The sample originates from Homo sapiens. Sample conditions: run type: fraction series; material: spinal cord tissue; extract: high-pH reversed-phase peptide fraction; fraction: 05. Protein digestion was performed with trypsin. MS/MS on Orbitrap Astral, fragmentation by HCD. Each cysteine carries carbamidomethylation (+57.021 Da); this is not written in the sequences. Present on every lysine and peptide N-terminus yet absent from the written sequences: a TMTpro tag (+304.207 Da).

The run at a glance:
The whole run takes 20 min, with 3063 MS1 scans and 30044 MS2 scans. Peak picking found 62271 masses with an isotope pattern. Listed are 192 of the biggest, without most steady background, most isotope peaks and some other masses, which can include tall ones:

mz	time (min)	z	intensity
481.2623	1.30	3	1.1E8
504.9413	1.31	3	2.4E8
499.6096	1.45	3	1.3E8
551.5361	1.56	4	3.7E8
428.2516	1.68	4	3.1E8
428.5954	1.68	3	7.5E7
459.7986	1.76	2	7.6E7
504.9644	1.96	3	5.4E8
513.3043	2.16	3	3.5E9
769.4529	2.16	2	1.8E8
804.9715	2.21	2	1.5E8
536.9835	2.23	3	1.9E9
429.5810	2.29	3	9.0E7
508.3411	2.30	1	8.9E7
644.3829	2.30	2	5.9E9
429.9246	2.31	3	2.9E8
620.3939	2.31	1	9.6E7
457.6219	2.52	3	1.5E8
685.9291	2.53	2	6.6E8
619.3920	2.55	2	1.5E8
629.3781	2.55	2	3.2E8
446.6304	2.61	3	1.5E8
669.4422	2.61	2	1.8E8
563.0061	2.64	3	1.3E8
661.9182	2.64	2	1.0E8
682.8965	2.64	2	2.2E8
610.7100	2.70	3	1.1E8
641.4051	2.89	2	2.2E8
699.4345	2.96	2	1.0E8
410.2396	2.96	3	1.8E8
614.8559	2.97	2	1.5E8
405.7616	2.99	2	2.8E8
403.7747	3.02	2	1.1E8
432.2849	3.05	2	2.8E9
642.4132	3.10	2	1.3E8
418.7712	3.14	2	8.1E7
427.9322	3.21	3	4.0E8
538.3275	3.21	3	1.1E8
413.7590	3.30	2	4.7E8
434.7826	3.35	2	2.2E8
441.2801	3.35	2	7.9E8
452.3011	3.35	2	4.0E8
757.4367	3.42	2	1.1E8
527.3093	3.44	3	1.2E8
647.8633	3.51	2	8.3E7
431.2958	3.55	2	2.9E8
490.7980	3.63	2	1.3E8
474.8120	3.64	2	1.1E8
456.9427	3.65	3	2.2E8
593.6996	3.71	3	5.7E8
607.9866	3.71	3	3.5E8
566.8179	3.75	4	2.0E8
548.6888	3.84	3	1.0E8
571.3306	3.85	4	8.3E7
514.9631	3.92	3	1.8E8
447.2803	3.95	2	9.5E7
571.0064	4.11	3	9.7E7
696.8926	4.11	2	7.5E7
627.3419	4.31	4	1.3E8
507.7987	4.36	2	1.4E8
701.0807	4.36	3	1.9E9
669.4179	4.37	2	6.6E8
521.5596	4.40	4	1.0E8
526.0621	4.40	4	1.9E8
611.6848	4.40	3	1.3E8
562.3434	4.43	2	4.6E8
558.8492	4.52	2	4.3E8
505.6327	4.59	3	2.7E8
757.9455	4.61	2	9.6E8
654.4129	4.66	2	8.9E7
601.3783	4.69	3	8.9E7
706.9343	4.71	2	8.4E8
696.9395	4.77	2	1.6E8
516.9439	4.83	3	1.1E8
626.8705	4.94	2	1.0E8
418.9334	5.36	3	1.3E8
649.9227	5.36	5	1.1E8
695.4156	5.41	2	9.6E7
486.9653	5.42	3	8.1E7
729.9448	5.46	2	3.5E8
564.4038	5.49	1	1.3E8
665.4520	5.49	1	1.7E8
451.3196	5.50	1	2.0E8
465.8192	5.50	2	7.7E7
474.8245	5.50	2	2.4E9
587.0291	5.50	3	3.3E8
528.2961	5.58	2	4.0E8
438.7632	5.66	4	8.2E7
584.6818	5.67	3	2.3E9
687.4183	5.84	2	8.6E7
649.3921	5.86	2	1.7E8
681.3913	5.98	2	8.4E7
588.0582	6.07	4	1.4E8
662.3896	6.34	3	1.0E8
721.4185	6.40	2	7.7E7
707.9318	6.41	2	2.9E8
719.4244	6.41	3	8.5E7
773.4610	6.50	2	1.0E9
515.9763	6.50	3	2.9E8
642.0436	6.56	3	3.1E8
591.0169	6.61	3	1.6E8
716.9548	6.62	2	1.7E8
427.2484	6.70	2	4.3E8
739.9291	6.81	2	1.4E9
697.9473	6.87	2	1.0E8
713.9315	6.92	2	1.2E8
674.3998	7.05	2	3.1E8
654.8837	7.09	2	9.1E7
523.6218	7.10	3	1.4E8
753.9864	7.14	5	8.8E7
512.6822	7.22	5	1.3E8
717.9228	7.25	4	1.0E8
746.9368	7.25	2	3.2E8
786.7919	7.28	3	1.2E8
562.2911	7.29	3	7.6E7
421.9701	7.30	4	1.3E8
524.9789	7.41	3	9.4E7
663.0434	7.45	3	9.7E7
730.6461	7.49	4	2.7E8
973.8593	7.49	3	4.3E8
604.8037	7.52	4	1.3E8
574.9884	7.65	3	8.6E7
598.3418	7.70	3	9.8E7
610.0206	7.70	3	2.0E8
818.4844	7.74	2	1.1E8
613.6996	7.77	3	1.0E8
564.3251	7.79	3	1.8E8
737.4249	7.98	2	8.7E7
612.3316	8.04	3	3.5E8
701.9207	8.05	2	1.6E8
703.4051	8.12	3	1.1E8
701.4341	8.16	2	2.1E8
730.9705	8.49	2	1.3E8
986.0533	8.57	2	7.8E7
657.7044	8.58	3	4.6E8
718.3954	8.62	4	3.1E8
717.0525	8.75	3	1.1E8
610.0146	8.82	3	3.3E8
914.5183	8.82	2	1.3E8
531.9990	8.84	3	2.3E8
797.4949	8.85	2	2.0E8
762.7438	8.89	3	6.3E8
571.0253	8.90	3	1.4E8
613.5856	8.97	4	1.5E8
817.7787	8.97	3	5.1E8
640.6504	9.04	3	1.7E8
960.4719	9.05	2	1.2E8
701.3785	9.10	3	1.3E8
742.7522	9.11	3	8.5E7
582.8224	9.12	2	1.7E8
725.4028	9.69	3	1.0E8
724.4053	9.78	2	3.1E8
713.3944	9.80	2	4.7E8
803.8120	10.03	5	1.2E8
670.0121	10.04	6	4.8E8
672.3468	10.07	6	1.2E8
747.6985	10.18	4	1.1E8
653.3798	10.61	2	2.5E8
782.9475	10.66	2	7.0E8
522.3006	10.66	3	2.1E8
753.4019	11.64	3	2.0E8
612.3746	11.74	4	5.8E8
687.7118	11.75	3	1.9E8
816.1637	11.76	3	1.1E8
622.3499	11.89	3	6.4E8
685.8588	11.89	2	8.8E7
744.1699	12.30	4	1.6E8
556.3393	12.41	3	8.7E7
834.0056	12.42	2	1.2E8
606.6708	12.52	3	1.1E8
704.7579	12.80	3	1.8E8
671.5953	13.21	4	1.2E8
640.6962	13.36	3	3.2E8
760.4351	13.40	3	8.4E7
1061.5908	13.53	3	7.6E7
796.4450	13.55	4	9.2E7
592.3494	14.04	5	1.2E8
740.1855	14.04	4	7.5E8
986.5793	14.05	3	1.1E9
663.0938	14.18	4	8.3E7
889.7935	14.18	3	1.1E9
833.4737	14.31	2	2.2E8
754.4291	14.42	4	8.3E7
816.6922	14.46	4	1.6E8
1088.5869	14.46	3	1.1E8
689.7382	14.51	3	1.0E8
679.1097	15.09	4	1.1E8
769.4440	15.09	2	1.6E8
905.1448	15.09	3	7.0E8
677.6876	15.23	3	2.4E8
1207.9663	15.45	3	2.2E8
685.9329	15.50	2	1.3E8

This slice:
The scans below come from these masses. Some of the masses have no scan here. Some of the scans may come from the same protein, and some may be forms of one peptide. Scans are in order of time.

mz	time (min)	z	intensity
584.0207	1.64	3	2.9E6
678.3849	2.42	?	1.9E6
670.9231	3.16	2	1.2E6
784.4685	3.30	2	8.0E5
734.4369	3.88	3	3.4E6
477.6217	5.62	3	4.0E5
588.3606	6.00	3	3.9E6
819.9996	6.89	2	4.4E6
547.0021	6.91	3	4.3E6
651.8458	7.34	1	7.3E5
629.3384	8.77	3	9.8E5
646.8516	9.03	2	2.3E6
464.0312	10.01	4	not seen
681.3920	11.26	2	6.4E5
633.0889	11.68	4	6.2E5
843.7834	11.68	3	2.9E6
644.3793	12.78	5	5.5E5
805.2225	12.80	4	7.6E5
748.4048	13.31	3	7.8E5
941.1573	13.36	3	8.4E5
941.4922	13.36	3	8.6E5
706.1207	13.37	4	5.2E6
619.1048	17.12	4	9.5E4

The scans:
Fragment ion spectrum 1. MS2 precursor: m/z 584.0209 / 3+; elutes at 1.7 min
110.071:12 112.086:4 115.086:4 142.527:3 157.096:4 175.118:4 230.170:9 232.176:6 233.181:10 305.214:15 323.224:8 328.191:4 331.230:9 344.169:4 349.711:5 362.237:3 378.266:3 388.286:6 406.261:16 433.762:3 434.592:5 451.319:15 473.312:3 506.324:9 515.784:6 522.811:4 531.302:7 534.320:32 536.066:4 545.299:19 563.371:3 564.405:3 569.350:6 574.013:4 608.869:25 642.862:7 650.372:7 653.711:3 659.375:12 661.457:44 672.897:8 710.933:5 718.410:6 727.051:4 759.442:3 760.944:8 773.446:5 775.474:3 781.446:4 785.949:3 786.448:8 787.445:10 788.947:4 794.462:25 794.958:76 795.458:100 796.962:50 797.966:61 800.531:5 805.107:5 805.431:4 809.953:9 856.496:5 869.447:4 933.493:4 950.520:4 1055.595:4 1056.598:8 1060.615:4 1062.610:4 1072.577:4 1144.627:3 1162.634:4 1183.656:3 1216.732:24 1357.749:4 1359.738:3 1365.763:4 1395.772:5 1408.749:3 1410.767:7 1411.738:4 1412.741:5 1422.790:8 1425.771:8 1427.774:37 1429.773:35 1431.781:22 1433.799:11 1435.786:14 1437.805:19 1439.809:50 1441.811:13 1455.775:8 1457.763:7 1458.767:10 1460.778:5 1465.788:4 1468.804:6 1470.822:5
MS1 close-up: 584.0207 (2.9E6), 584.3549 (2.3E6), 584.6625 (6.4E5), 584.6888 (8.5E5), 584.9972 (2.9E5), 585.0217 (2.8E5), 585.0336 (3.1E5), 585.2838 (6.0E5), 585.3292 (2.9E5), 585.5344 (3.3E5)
Putative peptide: TQPSSQRPLK - firm
Source protein: BTB/POZ domain-containing protein 8 (BTBD8, Q5XKL5)
Assignments:
112.086: R-NH3 immonium
305.214: intact tag
331.230: y3++
378.266: a1
406.261: b1
451.319: y1
473.312: y5++
506.324: a2
534.320: b2
545.299: b7++
564.405: y2
608.869: y8++
650.372: b9++
661.457: y3
672.897: y9++
718.410: b4
800.531: y4-NH3
805.431: b5
933.493: b6
1072.577: b7-NH3
1216.732: y8

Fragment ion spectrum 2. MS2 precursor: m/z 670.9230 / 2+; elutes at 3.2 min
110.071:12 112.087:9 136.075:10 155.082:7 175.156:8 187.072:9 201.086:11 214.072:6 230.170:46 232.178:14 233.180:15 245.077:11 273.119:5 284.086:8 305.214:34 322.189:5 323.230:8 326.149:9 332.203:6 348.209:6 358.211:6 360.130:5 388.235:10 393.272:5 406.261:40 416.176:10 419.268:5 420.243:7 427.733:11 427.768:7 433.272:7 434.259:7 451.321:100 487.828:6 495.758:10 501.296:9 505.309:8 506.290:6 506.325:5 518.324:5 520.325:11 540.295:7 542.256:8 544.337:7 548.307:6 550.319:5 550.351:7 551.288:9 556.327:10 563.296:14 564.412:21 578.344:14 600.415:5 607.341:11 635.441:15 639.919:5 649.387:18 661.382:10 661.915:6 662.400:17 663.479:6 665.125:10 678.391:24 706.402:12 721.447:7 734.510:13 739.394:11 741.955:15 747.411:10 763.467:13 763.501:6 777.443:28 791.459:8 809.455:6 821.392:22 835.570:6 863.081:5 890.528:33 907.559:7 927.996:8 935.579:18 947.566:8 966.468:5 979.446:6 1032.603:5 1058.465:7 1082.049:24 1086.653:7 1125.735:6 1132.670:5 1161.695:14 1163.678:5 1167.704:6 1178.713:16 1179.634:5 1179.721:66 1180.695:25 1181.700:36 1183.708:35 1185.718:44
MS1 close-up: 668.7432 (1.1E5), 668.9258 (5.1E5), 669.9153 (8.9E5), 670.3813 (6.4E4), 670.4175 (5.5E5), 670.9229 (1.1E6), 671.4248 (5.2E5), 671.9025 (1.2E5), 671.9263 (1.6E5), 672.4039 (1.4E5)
Putative peptide: NSTVAIK - good
Source protein: BTB/POZ domain-containing protein 8 (BTBD8, Q5XKL5)
Assignments:
305.214: intact tag
451.321: y1
506.290: b2
564.412: y2
607.341: b3
635.441: y3
661.915: p-H2O++
706.402: b4
734.510: y4
777.443: b5
890.528: b6

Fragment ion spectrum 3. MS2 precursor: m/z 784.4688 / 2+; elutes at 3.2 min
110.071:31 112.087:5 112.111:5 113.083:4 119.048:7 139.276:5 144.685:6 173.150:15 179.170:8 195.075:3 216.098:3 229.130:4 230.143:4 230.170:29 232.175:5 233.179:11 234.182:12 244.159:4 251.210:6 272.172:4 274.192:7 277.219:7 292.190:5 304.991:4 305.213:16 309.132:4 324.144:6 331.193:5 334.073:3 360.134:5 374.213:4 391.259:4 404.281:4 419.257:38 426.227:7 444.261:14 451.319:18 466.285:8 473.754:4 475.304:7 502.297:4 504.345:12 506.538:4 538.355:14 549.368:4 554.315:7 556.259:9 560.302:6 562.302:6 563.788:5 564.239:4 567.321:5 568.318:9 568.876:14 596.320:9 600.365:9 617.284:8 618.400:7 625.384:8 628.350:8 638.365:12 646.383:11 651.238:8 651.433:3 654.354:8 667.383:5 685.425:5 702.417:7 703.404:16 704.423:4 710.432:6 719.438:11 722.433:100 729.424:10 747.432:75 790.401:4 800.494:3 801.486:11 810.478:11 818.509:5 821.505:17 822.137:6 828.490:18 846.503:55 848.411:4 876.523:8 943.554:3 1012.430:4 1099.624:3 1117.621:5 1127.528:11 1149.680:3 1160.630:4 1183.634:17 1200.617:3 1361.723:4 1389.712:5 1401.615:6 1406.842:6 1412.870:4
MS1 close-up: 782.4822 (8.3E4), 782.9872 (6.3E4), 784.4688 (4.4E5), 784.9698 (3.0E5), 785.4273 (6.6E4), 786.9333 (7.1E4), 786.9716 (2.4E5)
Putative peptide: NLNTVPSSK - firm
Source protein: VWFA and cache domain-containing protein 1 (CACHD1, Q5VU97)
Assignments:
216.098: int(NT)
305.213: intact tag
391.259: a1
419.257: b1
451.319: y1
504.345: a2
538.355: y2
625.384: y3
646.383: b3
704.423: y4-H2O
719.438: a4
722.433: y4
729.424: b4-H2O
747.432: b4
818.509: a5
821.505: y5
828.490: b5-H2O
846.503: b5
943.554: b6
1117.621: b8
1149.680: y8

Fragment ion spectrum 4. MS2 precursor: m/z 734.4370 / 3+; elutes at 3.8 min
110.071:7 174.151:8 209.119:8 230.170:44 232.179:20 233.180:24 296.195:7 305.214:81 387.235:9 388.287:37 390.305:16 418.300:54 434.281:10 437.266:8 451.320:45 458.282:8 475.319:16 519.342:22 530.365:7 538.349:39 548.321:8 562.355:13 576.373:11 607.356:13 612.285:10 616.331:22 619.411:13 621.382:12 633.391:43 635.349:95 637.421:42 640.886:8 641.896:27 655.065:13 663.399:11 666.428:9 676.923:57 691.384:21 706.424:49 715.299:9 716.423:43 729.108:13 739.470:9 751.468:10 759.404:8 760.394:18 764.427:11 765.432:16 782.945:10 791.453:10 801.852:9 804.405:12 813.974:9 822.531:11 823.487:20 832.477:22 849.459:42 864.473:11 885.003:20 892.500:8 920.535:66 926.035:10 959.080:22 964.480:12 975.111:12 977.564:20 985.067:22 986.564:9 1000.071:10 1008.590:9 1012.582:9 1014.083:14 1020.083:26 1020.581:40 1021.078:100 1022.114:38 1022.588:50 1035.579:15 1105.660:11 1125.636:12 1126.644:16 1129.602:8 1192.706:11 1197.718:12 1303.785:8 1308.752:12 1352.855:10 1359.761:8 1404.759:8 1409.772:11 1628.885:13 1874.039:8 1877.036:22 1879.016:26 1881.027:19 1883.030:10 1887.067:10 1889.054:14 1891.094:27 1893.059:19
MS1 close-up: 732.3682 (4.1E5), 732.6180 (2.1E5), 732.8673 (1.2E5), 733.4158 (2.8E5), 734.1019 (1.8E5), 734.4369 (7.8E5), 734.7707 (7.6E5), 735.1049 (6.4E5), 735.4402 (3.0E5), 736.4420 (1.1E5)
Putative peptide: LTGASDKPGEVSK - firm
Source protein: Gamma-butyrobetaine dioxygenase (BBOX1, O75936)
Assignments:
305.214: intact tag
390.305: a1
418.300: b1
451.320: y1
519.342: b2
538.349: y2
576.373: b3
619.411: y3-H2O
637.421: y3
676.923: y7++
716.423: b5-H2O
782.945: b10++
823.487: y5
832.477: b11++
849.459: b6
892.500: y12++
920.535: y6
1352.855: y7

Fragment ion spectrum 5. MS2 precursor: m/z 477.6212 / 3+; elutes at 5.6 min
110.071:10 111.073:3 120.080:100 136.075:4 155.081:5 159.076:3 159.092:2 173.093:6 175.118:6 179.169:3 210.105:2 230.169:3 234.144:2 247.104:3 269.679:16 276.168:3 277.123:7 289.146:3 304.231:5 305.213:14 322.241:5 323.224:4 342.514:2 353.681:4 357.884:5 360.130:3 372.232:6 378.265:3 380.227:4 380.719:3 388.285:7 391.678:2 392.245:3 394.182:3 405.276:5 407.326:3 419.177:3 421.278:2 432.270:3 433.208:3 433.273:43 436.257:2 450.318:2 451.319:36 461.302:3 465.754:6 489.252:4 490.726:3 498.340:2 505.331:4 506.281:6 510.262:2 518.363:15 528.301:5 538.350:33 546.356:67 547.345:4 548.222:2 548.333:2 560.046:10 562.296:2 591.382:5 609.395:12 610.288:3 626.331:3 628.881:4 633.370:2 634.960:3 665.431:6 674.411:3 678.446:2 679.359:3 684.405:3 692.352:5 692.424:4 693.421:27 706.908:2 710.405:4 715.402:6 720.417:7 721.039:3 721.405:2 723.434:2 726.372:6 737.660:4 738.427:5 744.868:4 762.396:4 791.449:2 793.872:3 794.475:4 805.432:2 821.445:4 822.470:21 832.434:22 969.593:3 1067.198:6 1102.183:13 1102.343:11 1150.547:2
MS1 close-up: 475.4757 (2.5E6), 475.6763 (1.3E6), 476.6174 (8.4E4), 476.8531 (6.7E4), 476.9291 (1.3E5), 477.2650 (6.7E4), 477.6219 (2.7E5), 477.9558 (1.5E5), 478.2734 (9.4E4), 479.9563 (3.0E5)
Putative peptide: QLFEASK - good; QIFEASK - speculative
These differ only by I and L, which have the same mass.
Source protein: Spectrin beta chain, non-erythrocytic 4 (SPTBN4, Q9H254) (or a close relative)
Assignments (top candidate):
120.080: F immonium
159.076: int(AS)
269.679: y2++
305.213: intact tag
405.276: a1
433.273: b1
451.319: y1
518.363: a2
538.350: y2
546.356: b2
591.382: y3-H2O
609.395: y3
665.431: a3
693.421: b3
720.417: y4-H2O
721.405: y4-NH3
738.427: y4
794.475: a4
805.432: b4-NH3
822.470: b4

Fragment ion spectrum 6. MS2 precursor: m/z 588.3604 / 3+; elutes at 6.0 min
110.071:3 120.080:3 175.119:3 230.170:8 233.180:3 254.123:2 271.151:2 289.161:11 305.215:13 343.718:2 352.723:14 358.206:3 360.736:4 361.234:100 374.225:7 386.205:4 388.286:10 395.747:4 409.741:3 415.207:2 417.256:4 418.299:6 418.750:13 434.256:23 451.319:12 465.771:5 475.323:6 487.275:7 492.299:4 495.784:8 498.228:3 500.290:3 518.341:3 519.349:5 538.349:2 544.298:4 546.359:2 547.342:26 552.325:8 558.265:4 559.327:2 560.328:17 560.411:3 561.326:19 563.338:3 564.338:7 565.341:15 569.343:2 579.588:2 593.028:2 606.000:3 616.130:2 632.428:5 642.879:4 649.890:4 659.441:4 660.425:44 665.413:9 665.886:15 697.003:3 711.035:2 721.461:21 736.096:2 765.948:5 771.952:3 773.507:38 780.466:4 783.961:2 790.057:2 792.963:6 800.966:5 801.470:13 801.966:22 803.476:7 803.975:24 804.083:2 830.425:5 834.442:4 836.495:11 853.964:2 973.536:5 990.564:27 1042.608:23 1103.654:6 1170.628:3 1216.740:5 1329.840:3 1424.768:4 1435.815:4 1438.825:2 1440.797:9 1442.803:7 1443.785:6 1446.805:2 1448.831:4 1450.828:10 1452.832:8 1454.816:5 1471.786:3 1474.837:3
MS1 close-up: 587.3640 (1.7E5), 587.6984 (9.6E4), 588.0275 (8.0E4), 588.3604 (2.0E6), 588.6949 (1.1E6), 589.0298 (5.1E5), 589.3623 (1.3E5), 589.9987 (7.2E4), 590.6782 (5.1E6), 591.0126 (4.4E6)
Putative peptide: ELLLPGN(+0.98)NRK - firm
Source protein: Intercellular adhesion molecule 1 (ICAM1, P05362)
Assignments:
271.151: int(NR)
305.215: intact tag
352.723: y3-NH3++
361.234: y3++
418.750: y4++
434.256: b1
451.319: y1
487.275: y6-NH3++
495.784: y6++
519.349: a2
547.342: b2
552.325: y7++
632.428: a3
660.425: b3
665.413: y9++
721.461: y3
773.507: b4
836.495: y4
973.536: y6-NH3
990.564: y6
1042.608: b7
1103.654: y7
1216.740: y8
1329.840: y9

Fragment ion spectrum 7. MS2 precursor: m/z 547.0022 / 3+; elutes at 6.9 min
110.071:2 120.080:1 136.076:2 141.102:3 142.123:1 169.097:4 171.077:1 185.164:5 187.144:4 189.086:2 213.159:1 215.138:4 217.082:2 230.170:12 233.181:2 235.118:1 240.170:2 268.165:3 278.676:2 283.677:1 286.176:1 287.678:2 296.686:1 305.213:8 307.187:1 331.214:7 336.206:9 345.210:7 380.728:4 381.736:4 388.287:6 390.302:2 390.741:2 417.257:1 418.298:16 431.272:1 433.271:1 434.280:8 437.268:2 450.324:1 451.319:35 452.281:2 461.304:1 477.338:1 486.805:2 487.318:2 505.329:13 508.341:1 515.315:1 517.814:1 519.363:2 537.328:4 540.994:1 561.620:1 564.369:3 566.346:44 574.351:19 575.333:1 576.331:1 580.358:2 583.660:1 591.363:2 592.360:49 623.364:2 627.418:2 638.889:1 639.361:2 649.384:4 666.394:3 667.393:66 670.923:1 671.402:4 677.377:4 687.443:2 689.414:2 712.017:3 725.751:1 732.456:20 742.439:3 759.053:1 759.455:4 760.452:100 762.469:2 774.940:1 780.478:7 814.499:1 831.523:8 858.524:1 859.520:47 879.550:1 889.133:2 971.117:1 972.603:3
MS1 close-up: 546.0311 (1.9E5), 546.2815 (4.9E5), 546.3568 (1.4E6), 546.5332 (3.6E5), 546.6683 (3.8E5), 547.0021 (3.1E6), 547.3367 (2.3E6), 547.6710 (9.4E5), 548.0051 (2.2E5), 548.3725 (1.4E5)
Putative peptide: LSSPAVITDK - firm
Source protein: Plasminogen (PLG, P00747)
Assignments:
141.102: int(PA-CO)
169.097: int(PA)
185.164: int(VI-CO)
187.144: int(IT-CO)
189.086: int(TD-CO)
213.159: int(VI)
215.138: int(IT)
217.082: int(TD)
268.165: int(PAV)
283.677: y2++
305.213: intact tag
381.736: y4-H2O++
390.302: a1
390.741: y4++
418.298: b1
431.272: y5-H2O++
451.319: y1
477.338: a2
487.318: b2-H2O
505.329: b2
515.315: y7-H2O++
540.994: p-H2O+++
564.369: a3
566.346: y2
574.351: b3-H2O
592.360: b3
649.384: y3-H2O
667.393: y3
671.402: b4-H2O
689.414: b4
732.456: a5
742.439: b5-H2O
760.452: b5
762.469: y4-H2O
780.478: y4
831.523: a6
859.520: b6
879.550: y5
972.603: b7

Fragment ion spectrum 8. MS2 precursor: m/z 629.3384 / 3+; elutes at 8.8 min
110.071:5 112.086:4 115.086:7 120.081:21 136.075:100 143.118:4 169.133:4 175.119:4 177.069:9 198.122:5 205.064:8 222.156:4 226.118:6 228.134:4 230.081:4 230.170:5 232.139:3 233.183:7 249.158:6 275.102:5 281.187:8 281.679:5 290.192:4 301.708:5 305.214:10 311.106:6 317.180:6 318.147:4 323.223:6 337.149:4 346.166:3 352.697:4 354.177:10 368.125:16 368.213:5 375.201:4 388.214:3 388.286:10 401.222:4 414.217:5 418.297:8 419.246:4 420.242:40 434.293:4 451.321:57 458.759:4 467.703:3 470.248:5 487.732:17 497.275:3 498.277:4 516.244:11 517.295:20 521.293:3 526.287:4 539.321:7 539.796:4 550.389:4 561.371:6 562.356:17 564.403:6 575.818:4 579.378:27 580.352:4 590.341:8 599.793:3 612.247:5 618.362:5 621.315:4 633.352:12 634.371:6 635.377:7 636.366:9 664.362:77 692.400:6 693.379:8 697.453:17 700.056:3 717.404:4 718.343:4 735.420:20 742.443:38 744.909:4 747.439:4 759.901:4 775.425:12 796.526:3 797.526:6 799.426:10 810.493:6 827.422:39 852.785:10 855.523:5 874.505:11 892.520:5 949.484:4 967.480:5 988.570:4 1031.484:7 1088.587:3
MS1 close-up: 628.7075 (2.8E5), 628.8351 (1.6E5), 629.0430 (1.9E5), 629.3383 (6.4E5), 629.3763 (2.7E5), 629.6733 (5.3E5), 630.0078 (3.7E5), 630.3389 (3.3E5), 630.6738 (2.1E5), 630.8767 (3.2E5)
Putative peptide: DPFYM(+15.99)GLYQK - firm
Source protein: NAD-dependent malic enzyme, mitochondrial (ME2, P23368)
Assignments:
120.081: F immonium
136.075: Y immonium
177.069: int(M(+15.99)G-CO)
205.064: int(M(+15.99)G)
281.679: y2-NH3++
290.192: y2++
305.214: intact tag
311.106: int(YM(+15.99))
318.147: int(M(+15.99)GL)
368.125: int(YM(+15.99)G)
420.242: b1
434.293: y1-NH3
451.321: y1
517.295: b2
561.371: y2-H2O
562.356: y2-NH3
579.378: y2
612.247: int(PFYM(+15.99)G)
636.366: a3
664.362: b3
742.443: y3
799.426: a4
827.422: b4
855.523: y4
967.480: b6-CH4SO
1031.484: b6

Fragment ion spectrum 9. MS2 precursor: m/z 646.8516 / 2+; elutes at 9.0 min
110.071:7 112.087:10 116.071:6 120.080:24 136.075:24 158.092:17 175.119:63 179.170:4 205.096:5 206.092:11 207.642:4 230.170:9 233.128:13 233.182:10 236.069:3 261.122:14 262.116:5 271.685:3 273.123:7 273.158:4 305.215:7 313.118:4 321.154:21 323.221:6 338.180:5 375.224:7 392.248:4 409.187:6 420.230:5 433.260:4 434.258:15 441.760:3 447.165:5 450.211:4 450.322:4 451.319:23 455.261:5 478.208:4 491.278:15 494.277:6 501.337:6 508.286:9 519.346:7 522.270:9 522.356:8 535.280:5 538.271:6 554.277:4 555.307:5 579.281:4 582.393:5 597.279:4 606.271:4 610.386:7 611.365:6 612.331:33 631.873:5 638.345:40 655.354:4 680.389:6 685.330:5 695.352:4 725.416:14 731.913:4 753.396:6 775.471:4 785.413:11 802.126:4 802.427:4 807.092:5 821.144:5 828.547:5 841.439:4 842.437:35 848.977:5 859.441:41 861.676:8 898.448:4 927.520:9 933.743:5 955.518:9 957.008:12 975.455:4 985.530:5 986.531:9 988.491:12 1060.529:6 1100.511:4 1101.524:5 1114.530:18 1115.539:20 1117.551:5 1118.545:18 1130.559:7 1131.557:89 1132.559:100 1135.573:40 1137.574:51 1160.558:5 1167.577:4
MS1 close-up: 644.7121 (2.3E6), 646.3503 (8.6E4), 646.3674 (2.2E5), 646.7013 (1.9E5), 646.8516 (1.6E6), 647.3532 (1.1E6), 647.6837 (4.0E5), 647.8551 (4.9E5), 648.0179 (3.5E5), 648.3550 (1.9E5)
Putative peptide: EGFFGLYR - firm
Source protein: Electrogenic aspartate/glutamate antiporter SLC25A12, mitochondrial (SLC25A12, O75746) (or a close relative)
Assignments:
112.087: R-NH3 immonium
120.080: F immonium
136.075: Y immonium
158.092: y1-NH3
175.119: y1
305.215: intact tag
321.154: y2-NH3
338.180: y2
409.187: int(GFFG)
434.258: b1
491.278: b2
508.286: y4
638.345: b3
655.354: y5
785.413: b4
802.427: y6
842.437: b5
859.441: y7
927.520: a6
955.518: b6

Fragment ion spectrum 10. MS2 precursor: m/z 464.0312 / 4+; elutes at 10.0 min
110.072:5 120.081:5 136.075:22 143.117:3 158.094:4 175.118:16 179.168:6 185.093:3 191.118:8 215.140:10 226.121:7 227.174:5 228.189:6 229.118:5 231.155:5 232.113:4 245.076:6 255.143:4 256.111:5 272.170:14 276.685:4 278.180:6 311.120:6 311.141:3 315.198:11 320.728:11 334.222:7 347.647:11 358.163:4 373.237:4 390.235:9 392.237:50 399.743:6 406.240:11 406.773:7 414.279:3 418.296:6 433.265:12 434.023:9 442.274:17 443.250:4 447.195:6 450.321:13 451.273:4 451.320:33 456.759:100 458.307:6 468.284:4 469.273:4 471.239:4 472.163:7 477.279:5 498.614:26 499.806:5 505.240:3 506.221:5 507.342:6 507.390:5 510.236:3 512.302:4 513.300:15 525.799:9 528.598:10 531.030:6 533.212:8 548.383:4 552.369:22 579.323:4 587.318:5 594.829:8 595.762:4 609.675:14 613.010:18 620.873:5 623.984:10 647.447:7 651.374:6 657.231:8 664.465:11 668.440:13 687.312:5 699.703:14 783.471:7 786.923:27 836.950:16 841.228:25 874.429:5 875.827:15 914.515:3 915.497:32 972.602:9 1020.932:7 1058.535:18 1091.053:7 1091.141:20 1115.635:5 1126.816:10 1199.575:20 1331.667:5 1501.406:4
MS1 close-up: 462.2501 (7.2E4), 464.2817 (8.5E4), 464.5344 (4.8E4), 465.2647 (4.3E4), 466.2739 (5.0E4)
Putative peptide: HLLDELYITK - firm
Source protein: Phospholipase DDHD1 (DDHD1, Q8NEL9)
Assignments:
110.072: H immonium
136.075: Y immonium
276.685: y2++
278.180: b2++
358.163: int(LDE)
390.235: int(LYI)
392.237: b4++
414.279: a1
442.274: b1
451.320: y1
456.759: b5++
513.300: b6++
552.369: y2
594.829: b7++
647.447: y3-H2O
651.374: b8++
668.440: b3
783.471: b4

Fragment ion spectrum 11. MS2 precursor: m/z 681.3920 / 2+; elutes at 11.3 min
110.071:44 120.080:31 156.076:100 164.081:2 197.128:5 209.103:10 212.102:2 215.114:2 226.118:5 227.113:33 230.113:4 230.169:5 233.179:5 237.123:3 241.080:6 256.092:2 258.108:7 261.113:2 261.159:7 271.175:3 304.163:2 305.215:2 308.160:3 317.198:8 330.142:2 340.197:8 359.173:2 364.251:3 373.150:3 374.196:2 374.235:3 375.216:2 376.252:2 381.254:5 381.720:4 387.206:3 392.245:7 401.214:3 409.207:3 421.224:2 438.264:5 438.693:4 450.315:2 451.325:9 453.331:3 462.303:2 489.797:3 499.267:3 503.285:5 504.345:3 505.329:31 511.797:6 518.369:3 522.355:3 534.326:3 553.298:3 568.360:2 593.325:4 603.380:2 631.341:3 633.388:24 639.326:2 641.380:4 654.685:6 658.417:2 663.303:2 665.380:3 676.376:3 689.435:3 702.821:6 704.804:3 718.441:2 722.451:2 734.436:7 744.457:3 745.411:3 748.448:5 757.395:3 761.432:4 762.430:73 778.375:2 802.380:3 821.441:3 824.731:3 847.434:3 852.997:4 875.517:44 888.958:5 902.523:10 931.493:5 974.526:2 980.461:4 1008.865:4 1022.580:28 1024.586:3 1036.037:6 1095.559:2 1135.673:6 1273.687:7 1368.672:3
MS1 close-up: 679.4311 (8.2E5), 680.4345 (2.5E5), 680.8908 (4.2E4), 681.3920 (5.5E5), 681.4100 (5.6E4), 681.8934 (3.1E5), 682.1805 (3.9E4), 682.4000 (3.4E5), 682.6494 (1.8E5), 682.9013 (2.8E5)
Putative peptide: SLQELFLAH - firm
Source protein: Poly [ADP-ribose] polymerase 1 (PARP1, P09874)
Assignments:
110.071: H immonium
120.080: F immonium
156.076: y1
209.103: y2-H2O
227.113: y2
230.113: int(QE-CO)
258.108: int(QE)
261.159: int(LF)
305.215: intact tag
340.197: y3
364.251: a1
392.245: b1
503.285: int(ELFL)
505.329: b2
633.388: b3
734.436: a4
762.430: b4
875.517: b5
1022.580: b6
1135.673: b7

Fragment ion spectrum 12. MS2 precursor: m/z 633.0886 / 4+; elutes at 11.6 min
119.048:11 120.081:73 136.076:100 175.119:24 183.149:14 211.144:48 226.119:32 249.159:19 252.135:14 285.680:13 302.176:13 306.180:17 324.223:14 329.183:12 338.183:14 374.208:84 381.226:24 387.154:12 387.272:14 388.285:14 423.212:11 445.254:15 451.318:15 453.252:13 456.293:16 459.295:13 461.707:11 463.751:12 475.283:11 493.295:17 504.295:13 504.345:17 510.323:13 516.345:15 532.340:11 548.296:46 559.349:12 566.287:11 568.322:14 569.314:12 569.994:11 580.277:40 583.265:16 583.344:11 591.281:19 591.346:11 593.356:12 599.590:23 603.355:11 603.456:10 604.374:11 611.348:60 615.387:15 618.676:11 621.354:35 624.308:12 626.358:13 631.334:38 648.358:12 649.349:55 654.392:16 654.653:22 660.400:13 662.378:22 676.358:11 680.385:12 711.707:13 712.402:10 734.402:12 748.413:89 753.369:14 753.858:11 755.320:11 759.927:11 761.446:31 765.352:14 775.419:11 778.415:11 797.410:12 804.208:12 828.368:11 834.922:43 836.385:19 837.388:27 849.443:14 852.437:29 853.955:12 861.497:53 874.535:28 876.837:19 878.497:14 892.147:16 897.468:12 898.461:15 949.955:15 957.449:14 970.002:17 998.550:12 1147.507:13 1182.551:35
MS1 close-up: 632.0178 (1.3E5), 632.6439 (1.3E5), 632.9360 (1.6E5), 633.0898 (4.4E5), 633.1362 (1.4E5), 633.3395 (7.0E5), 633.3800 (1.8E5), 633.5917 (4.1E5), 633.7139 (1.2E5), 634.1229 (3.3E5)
Putative peptide: AGDTVIPLYIPQCGECK - firm
Source protein: Alcohol dehydrogenase class-3 (ADH5, P11766)
Assignments:
136.076: Y immonium
306.180: y2++
374.208: int(PLY)
451.318: y1
548.296: b3
583.265: y7-NH3++
611.348: y2
621.354: a4
631.334: b4-H2O
649.349: b4
712.402: int(PLYIPQ)
748.413: b5
797.410: y4
834.922: y11++
861.497: b6
957.449: y5
1182.551: y7

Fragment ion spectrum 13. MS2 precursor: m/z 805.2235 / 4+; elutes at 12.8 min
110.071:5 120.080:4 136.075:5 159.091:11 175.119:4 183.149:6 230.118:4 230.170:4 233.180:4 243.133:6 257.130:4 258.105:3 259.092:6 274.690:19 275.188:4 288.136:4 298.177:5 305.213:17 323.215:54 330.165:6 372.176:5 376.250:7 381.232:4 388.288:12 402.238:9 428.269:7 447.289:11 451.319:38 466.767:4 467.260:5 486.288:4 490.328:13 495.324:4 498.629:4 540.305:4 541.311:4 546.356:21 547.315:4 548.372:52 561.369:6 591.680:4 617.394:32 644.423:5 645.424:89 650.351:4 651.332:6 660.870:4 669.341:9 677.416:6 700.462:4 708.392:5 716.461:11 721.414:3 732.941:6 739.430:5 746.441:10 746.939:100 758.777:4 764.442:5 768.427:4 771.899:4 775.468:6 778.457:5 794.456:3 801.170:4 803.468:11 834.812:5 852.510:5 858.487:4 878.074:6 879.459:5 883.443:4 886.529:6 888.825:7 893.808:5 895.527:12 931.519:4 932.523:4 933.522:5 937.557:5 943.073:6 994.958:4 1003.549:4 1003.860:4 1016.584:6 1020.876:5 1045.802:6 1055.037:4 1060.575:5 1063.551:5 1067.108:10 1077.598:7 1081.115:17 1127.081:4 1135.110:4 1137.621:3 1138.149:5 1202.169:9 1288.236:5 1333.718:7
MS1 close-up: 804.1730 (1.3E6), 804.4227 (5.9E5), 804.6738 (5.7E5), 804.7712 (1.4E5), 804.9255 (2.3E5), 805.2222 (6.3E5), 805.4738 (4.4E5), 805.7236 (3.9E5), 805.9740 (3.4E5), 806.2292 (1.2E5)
Putative peptide: AAVAWEAGKPLSIEEIEVAPPK - firm
Source protein: Alcohol dehydrogenase class-3 (ADH5, P11766)
Assignments:
159.091: W immonium
243.133: int(IE)
259.092: int(EE)
274.690: y2++
298.177: int(PLS)
305.213: intact tag
323.215: y3++
330.165: int(SIE)
372.176: int(IEE)
376.250: b1
447.289: b2
451.319: y1
490.328: int(GK)
540.305: int(PLSIE)
546.356: b3
548.372: y2
561.369: int(AGK)
617.394: b4
645.424: y3
669.341: int(PLSIEE)
700.462: int(GKPL)
716.461: y4
746.939: b9++
803.468: b5
886.529: b12-H2O++
895.527: b12++
932.523: b6
933.522: b6 isotope
943.073: b13-H2O++
1003.549: b7
1016.584: b14++
1060.575: b8
1081.115: b15++
1202.169: b17++

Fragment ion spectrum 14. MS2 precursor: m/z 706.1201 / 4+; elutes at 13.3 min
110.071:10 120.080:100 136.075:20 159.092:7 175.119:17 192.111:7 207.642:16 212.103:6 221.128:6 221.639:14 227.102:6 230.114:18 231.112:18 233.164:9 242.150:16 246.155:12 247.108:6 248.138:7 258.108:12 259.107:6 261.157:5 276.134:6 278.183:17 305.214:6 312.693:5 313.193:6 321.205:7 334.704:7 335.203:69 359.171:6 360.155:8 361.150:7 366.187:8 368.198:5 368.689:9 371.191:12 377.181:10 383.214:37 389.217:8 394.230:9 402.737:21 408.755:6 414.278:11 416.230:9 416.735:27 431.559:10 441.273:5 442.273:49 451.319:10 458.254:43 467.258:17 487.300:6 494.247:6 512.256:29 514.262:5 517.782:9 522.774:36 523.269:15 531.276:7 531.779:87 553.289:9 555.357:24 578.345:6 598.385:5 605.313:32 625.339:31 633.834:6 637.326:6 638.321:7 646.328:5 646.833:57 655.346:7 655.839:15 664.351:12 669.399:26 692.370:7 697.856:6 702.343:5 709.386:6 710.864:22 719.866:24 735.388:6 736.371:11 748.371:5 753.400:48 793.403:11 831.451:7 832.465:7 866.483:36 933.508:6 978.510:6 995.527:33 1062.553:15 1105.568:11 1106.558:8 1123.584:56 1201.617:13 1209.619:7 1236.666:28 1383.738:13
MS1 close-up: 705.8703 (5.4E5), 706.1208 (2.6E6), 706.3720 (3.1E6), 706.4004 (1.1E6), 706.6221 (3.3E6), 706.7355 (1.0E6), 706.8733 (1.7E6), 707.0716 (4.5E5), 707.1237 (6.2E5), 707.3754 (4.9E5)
Putative peptide: HLNYTEFTQFLQELQLEHAR - firm
Source protein: Electrogenic aspartate/glutamate antiporter SLC25A12, mitochondrial (SLC25A12, O75746)
Assignments:
110.071: H immonium
120.080: F immonium
136.075: Y immonium
175.119: y1
192.111: y3++
212.103: int(TQ-H2O)
221.639: b1++
230.114: int(TQ)
233.164: int(FL-CO)
242.150: int(LQ)
246.155: y2
248.138: int(QF-CO)
258.108: int(QE)
261.157: int(FL)
276.134: int(QF)
278.183: b2++
305.214: intact tag
335.203: b3++
359.171: int(FTQ-H2O)
366.187: y3-NH3
368.198: y6-H2O++
368.689: y6-NH3++
371.191: int(LQE)
377.181: int(FTQ)
383.214: y3
389.217: int(QFL)
414.278: a1
416.735: b4++
442.273: b1
458.254: b5-H2O++
467.258: b5++
494.247: y4-H2O
512.256: y4
522.774: b6-H2O++
523.269: b6-NH3++
531.779: b6++
553.289: y9-H2O++
555.357: b2
605.313: b7++
625.339: y5
646.833: b8-H2O++
655.839: b8++
669.399: b3
692.370: y11++
710.864: b9-H2O++
719.866: b9++
735.388: y6-H2O
736.371: y6-NH3
753.400: y6
793.403: b10++
832.465: b4
866.483: y7
933.508: b5
995.527: y8
1062.553: b6
1105.568: y9-H2O
1106.558: y9-NH3
1123.584: y9
1209.619: b7
1236.666: y10
1383.738: y11

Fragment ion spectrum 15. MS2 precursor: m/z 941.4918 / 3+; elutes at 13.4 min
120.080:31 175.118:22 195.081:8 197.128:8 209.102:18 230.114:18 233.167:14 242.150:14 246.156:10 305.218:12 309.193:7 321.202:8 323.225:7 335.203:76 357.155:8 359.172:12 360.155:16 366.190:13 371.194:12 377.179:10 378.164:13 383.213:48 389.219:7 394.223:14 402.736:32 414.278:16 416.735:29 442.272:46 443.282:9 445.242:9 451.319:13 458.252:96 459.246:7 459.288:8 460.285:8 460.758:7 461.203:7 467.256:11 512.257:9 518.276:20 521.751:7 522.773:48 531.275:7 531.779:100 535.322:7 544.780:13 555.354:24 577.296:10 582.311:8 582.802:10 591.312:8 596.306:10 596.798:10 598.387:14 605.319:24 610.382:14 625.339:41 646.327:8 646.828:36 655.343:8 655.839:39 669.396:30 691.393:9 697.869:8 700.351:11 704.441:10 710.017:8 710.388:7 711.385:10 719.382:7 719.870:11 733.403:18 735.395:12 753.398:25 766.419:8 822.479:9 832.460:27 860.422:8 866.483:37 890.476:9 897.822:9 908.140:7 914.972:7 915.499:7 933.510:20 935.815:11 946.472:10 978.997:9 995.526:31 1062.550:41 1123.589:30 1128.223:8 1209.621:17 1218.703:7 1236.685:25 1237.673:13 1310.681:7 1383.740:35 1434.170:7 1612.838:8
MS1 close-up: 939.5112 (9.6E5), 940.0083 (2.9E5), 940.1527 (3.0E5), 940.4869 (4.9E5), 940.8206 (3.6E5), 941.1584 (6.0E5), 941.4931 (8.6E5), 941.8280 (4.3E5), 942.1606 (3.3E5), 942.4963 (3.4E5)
Putative peptide: HLNYTEFTQFLQELQLEHAR isolated at M+1 - firm
Source protein: Electrogenic aspartate/glutamate antiporter SLC25A12, mitochondrial (SLC25A12, O75746)
Assignments:
120.080: F immonium
175.118: y1
209.102: int(HA)
230.114: int(TQ)
242.150: int(LQ)
246.156: y2
335.203: b3++
359.172: int(FTQ-H2O)
360.155: int(TEF-H2O)
366.190: y3-NH3
371.194: int(LQE)
377.179: int(FTQ)
378.164: int(TEF)
383.213: y3
389.219: int(QFL)
414.278: a1
416.735: b4++
442.272: b1
458.252: b5-H2O++
467.256: b5++
512.257: y4
522.773: b6-H2O++
531.779: b6++
555.354: b2
596.306: b7-H2O++
596.798: b7-NH3++
605.319: b7++
625.339: y5
646.828: b8-H2O++
655.839: b8++
669.396: b3
719.870: b9++
735.395: y6-H2O
753.398: y6
832.460: b4
866.483: y7
915.499: b5-H2O
933.510: b5
995.526: y8
1062.550: b6
1123.589: y9
1209.621: b7
1236.685: y10
1310.681: b8
1383.740: y11
1612.838: y13

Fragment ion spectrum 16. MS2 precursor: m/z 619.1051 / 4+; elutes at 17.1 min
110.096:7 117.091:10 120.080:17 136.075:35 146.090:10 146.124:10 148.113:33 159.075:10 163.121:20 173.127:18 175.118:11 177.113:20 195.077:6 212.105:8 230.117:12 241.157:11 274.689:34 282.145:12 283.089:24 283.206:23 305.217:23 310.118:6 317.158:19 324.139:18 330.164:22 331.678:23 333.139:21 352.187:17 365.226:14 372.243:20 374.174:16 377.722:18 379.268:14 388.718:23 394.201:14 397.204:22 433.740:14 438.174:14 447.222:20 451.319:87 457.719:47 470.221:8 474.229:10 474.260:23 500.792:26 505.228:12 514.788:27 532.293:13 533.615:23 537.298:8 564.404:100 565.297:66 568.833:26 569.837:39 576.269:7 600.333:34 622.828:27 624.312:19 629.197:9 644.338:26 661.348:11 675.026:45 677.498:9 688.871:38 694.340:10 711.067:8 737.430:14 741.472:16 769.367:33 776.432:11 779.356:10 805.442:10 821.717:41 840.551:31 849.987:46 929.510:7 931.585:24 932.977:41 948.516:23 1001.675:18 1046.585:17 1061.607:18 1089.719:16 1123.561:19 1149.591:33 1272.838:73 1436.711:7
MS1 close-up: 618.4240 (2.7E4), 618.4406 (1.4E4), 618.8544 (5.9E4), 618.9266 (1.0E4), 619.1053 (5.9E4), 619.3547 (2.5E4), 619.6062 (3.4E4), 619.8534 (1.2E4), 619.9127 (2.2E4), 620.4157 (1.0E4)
Putative peptide: MEPLATVESLEQYLLK isolated at M+1 - good
Source protein: E3 ubiquitin-protein ligase HECTD1 (HECTD1, Q9ULT8)
Assignments:
136.075: Y immonium
305.217: intact tag
330.164: int(TVE)
451.319: y1
537.298: a2
564.404: y2
565.297: b2
644.338: b3-H2O
840.551: y4
929.510: b6-H2O
1046.585: b7

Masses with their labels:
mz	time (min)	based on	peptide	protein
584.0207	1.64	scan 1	TQPSSQRPLK	BTBD8
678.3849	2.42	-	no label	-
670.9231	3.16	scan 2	NSTVAIK	BTBD8
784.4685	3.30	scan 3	NLNTVPSSK	CACHD1
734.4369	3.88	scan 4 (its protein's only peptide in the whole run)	LTGASDKPGEVSK	BBOX1 (rests on one peptide)
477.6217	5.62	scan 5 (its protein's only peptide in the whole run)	QLFEASK	SPTBN4 (or a close relative) (rests on one peptide)
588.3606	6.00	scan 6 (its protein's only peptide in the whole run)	ELLLPGN(+0.98)NRK	ICAM1 (rests on one peptide)
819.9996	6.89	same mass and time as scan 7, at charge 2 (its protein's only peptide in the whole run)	LSSPAVITDK	PLG (rests on one peptide)
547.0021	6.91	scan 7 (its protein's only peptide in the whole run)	LSSPAVITDK	PLG (rests on one peptide)
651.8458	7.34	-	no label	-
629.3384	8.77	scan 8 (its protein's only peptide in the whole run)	DPFYM(+15.99)GLYQK	ME2 (rests on one peptide)
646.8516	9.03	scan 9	EGFFGLYR	SLC25A12 (or a close relative)
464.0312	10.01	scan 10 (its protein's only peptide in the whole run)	HLLDELYITK	DDHD1 (rests on one peptide)
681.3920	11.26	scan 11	SLQELFLAH	PARP1
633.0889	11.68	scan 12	AGDTVIPLYIPQCGECK	ADH5
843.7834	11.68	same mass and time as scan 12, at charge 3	AGDTVIPLYIPQCGECK	ADH5
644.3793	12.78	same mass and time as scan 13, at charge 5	AAVAWEAGKPLSIEEIEVAPPK	ADH5
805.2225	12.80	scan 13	AAVAWEAGKPLSIEEIEVAPPK	ADH5
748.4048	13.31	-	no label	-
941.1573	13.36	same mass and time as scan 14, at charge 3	HLNYTEFTQFLQELQLEHAR	SLC25A12
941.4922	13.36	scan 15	HLNYTEFTQFLQELQLEHAR isolated at M+1	SLC25A12
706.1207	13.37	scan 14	HLNYTEFTQFLQELQLEHAR	SLC25A12
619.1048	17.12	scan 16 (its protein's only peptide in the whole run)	MEPLATVESLEQYLLK isolated at M+1	HECTD1 (rests on one peptide)

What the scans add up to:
- Scans 1 and 2: 2 peptides of BTB/POZ domain-containing protein 8 (BTBD8, Q5XKL5). These scans cover residues 781-787 and 950-959 of its 1792 residues.
- Scans 9, 14 and 15: 2 peptides of Electrogenic aspartate/glutamate antiporter SLC25A12, mitochondrial (SLC25A12, O75746). These scans cover residues 144-163 and 383-390 of its 678 residues. 1 of the peptides could also come from a close relative.
- Scans 12 and 13: 2 peptides of Alcohol dehydrogenase class-3 (ADH5, P11766). These scans cover residues 10-31 and 85-101 of its 374 residues.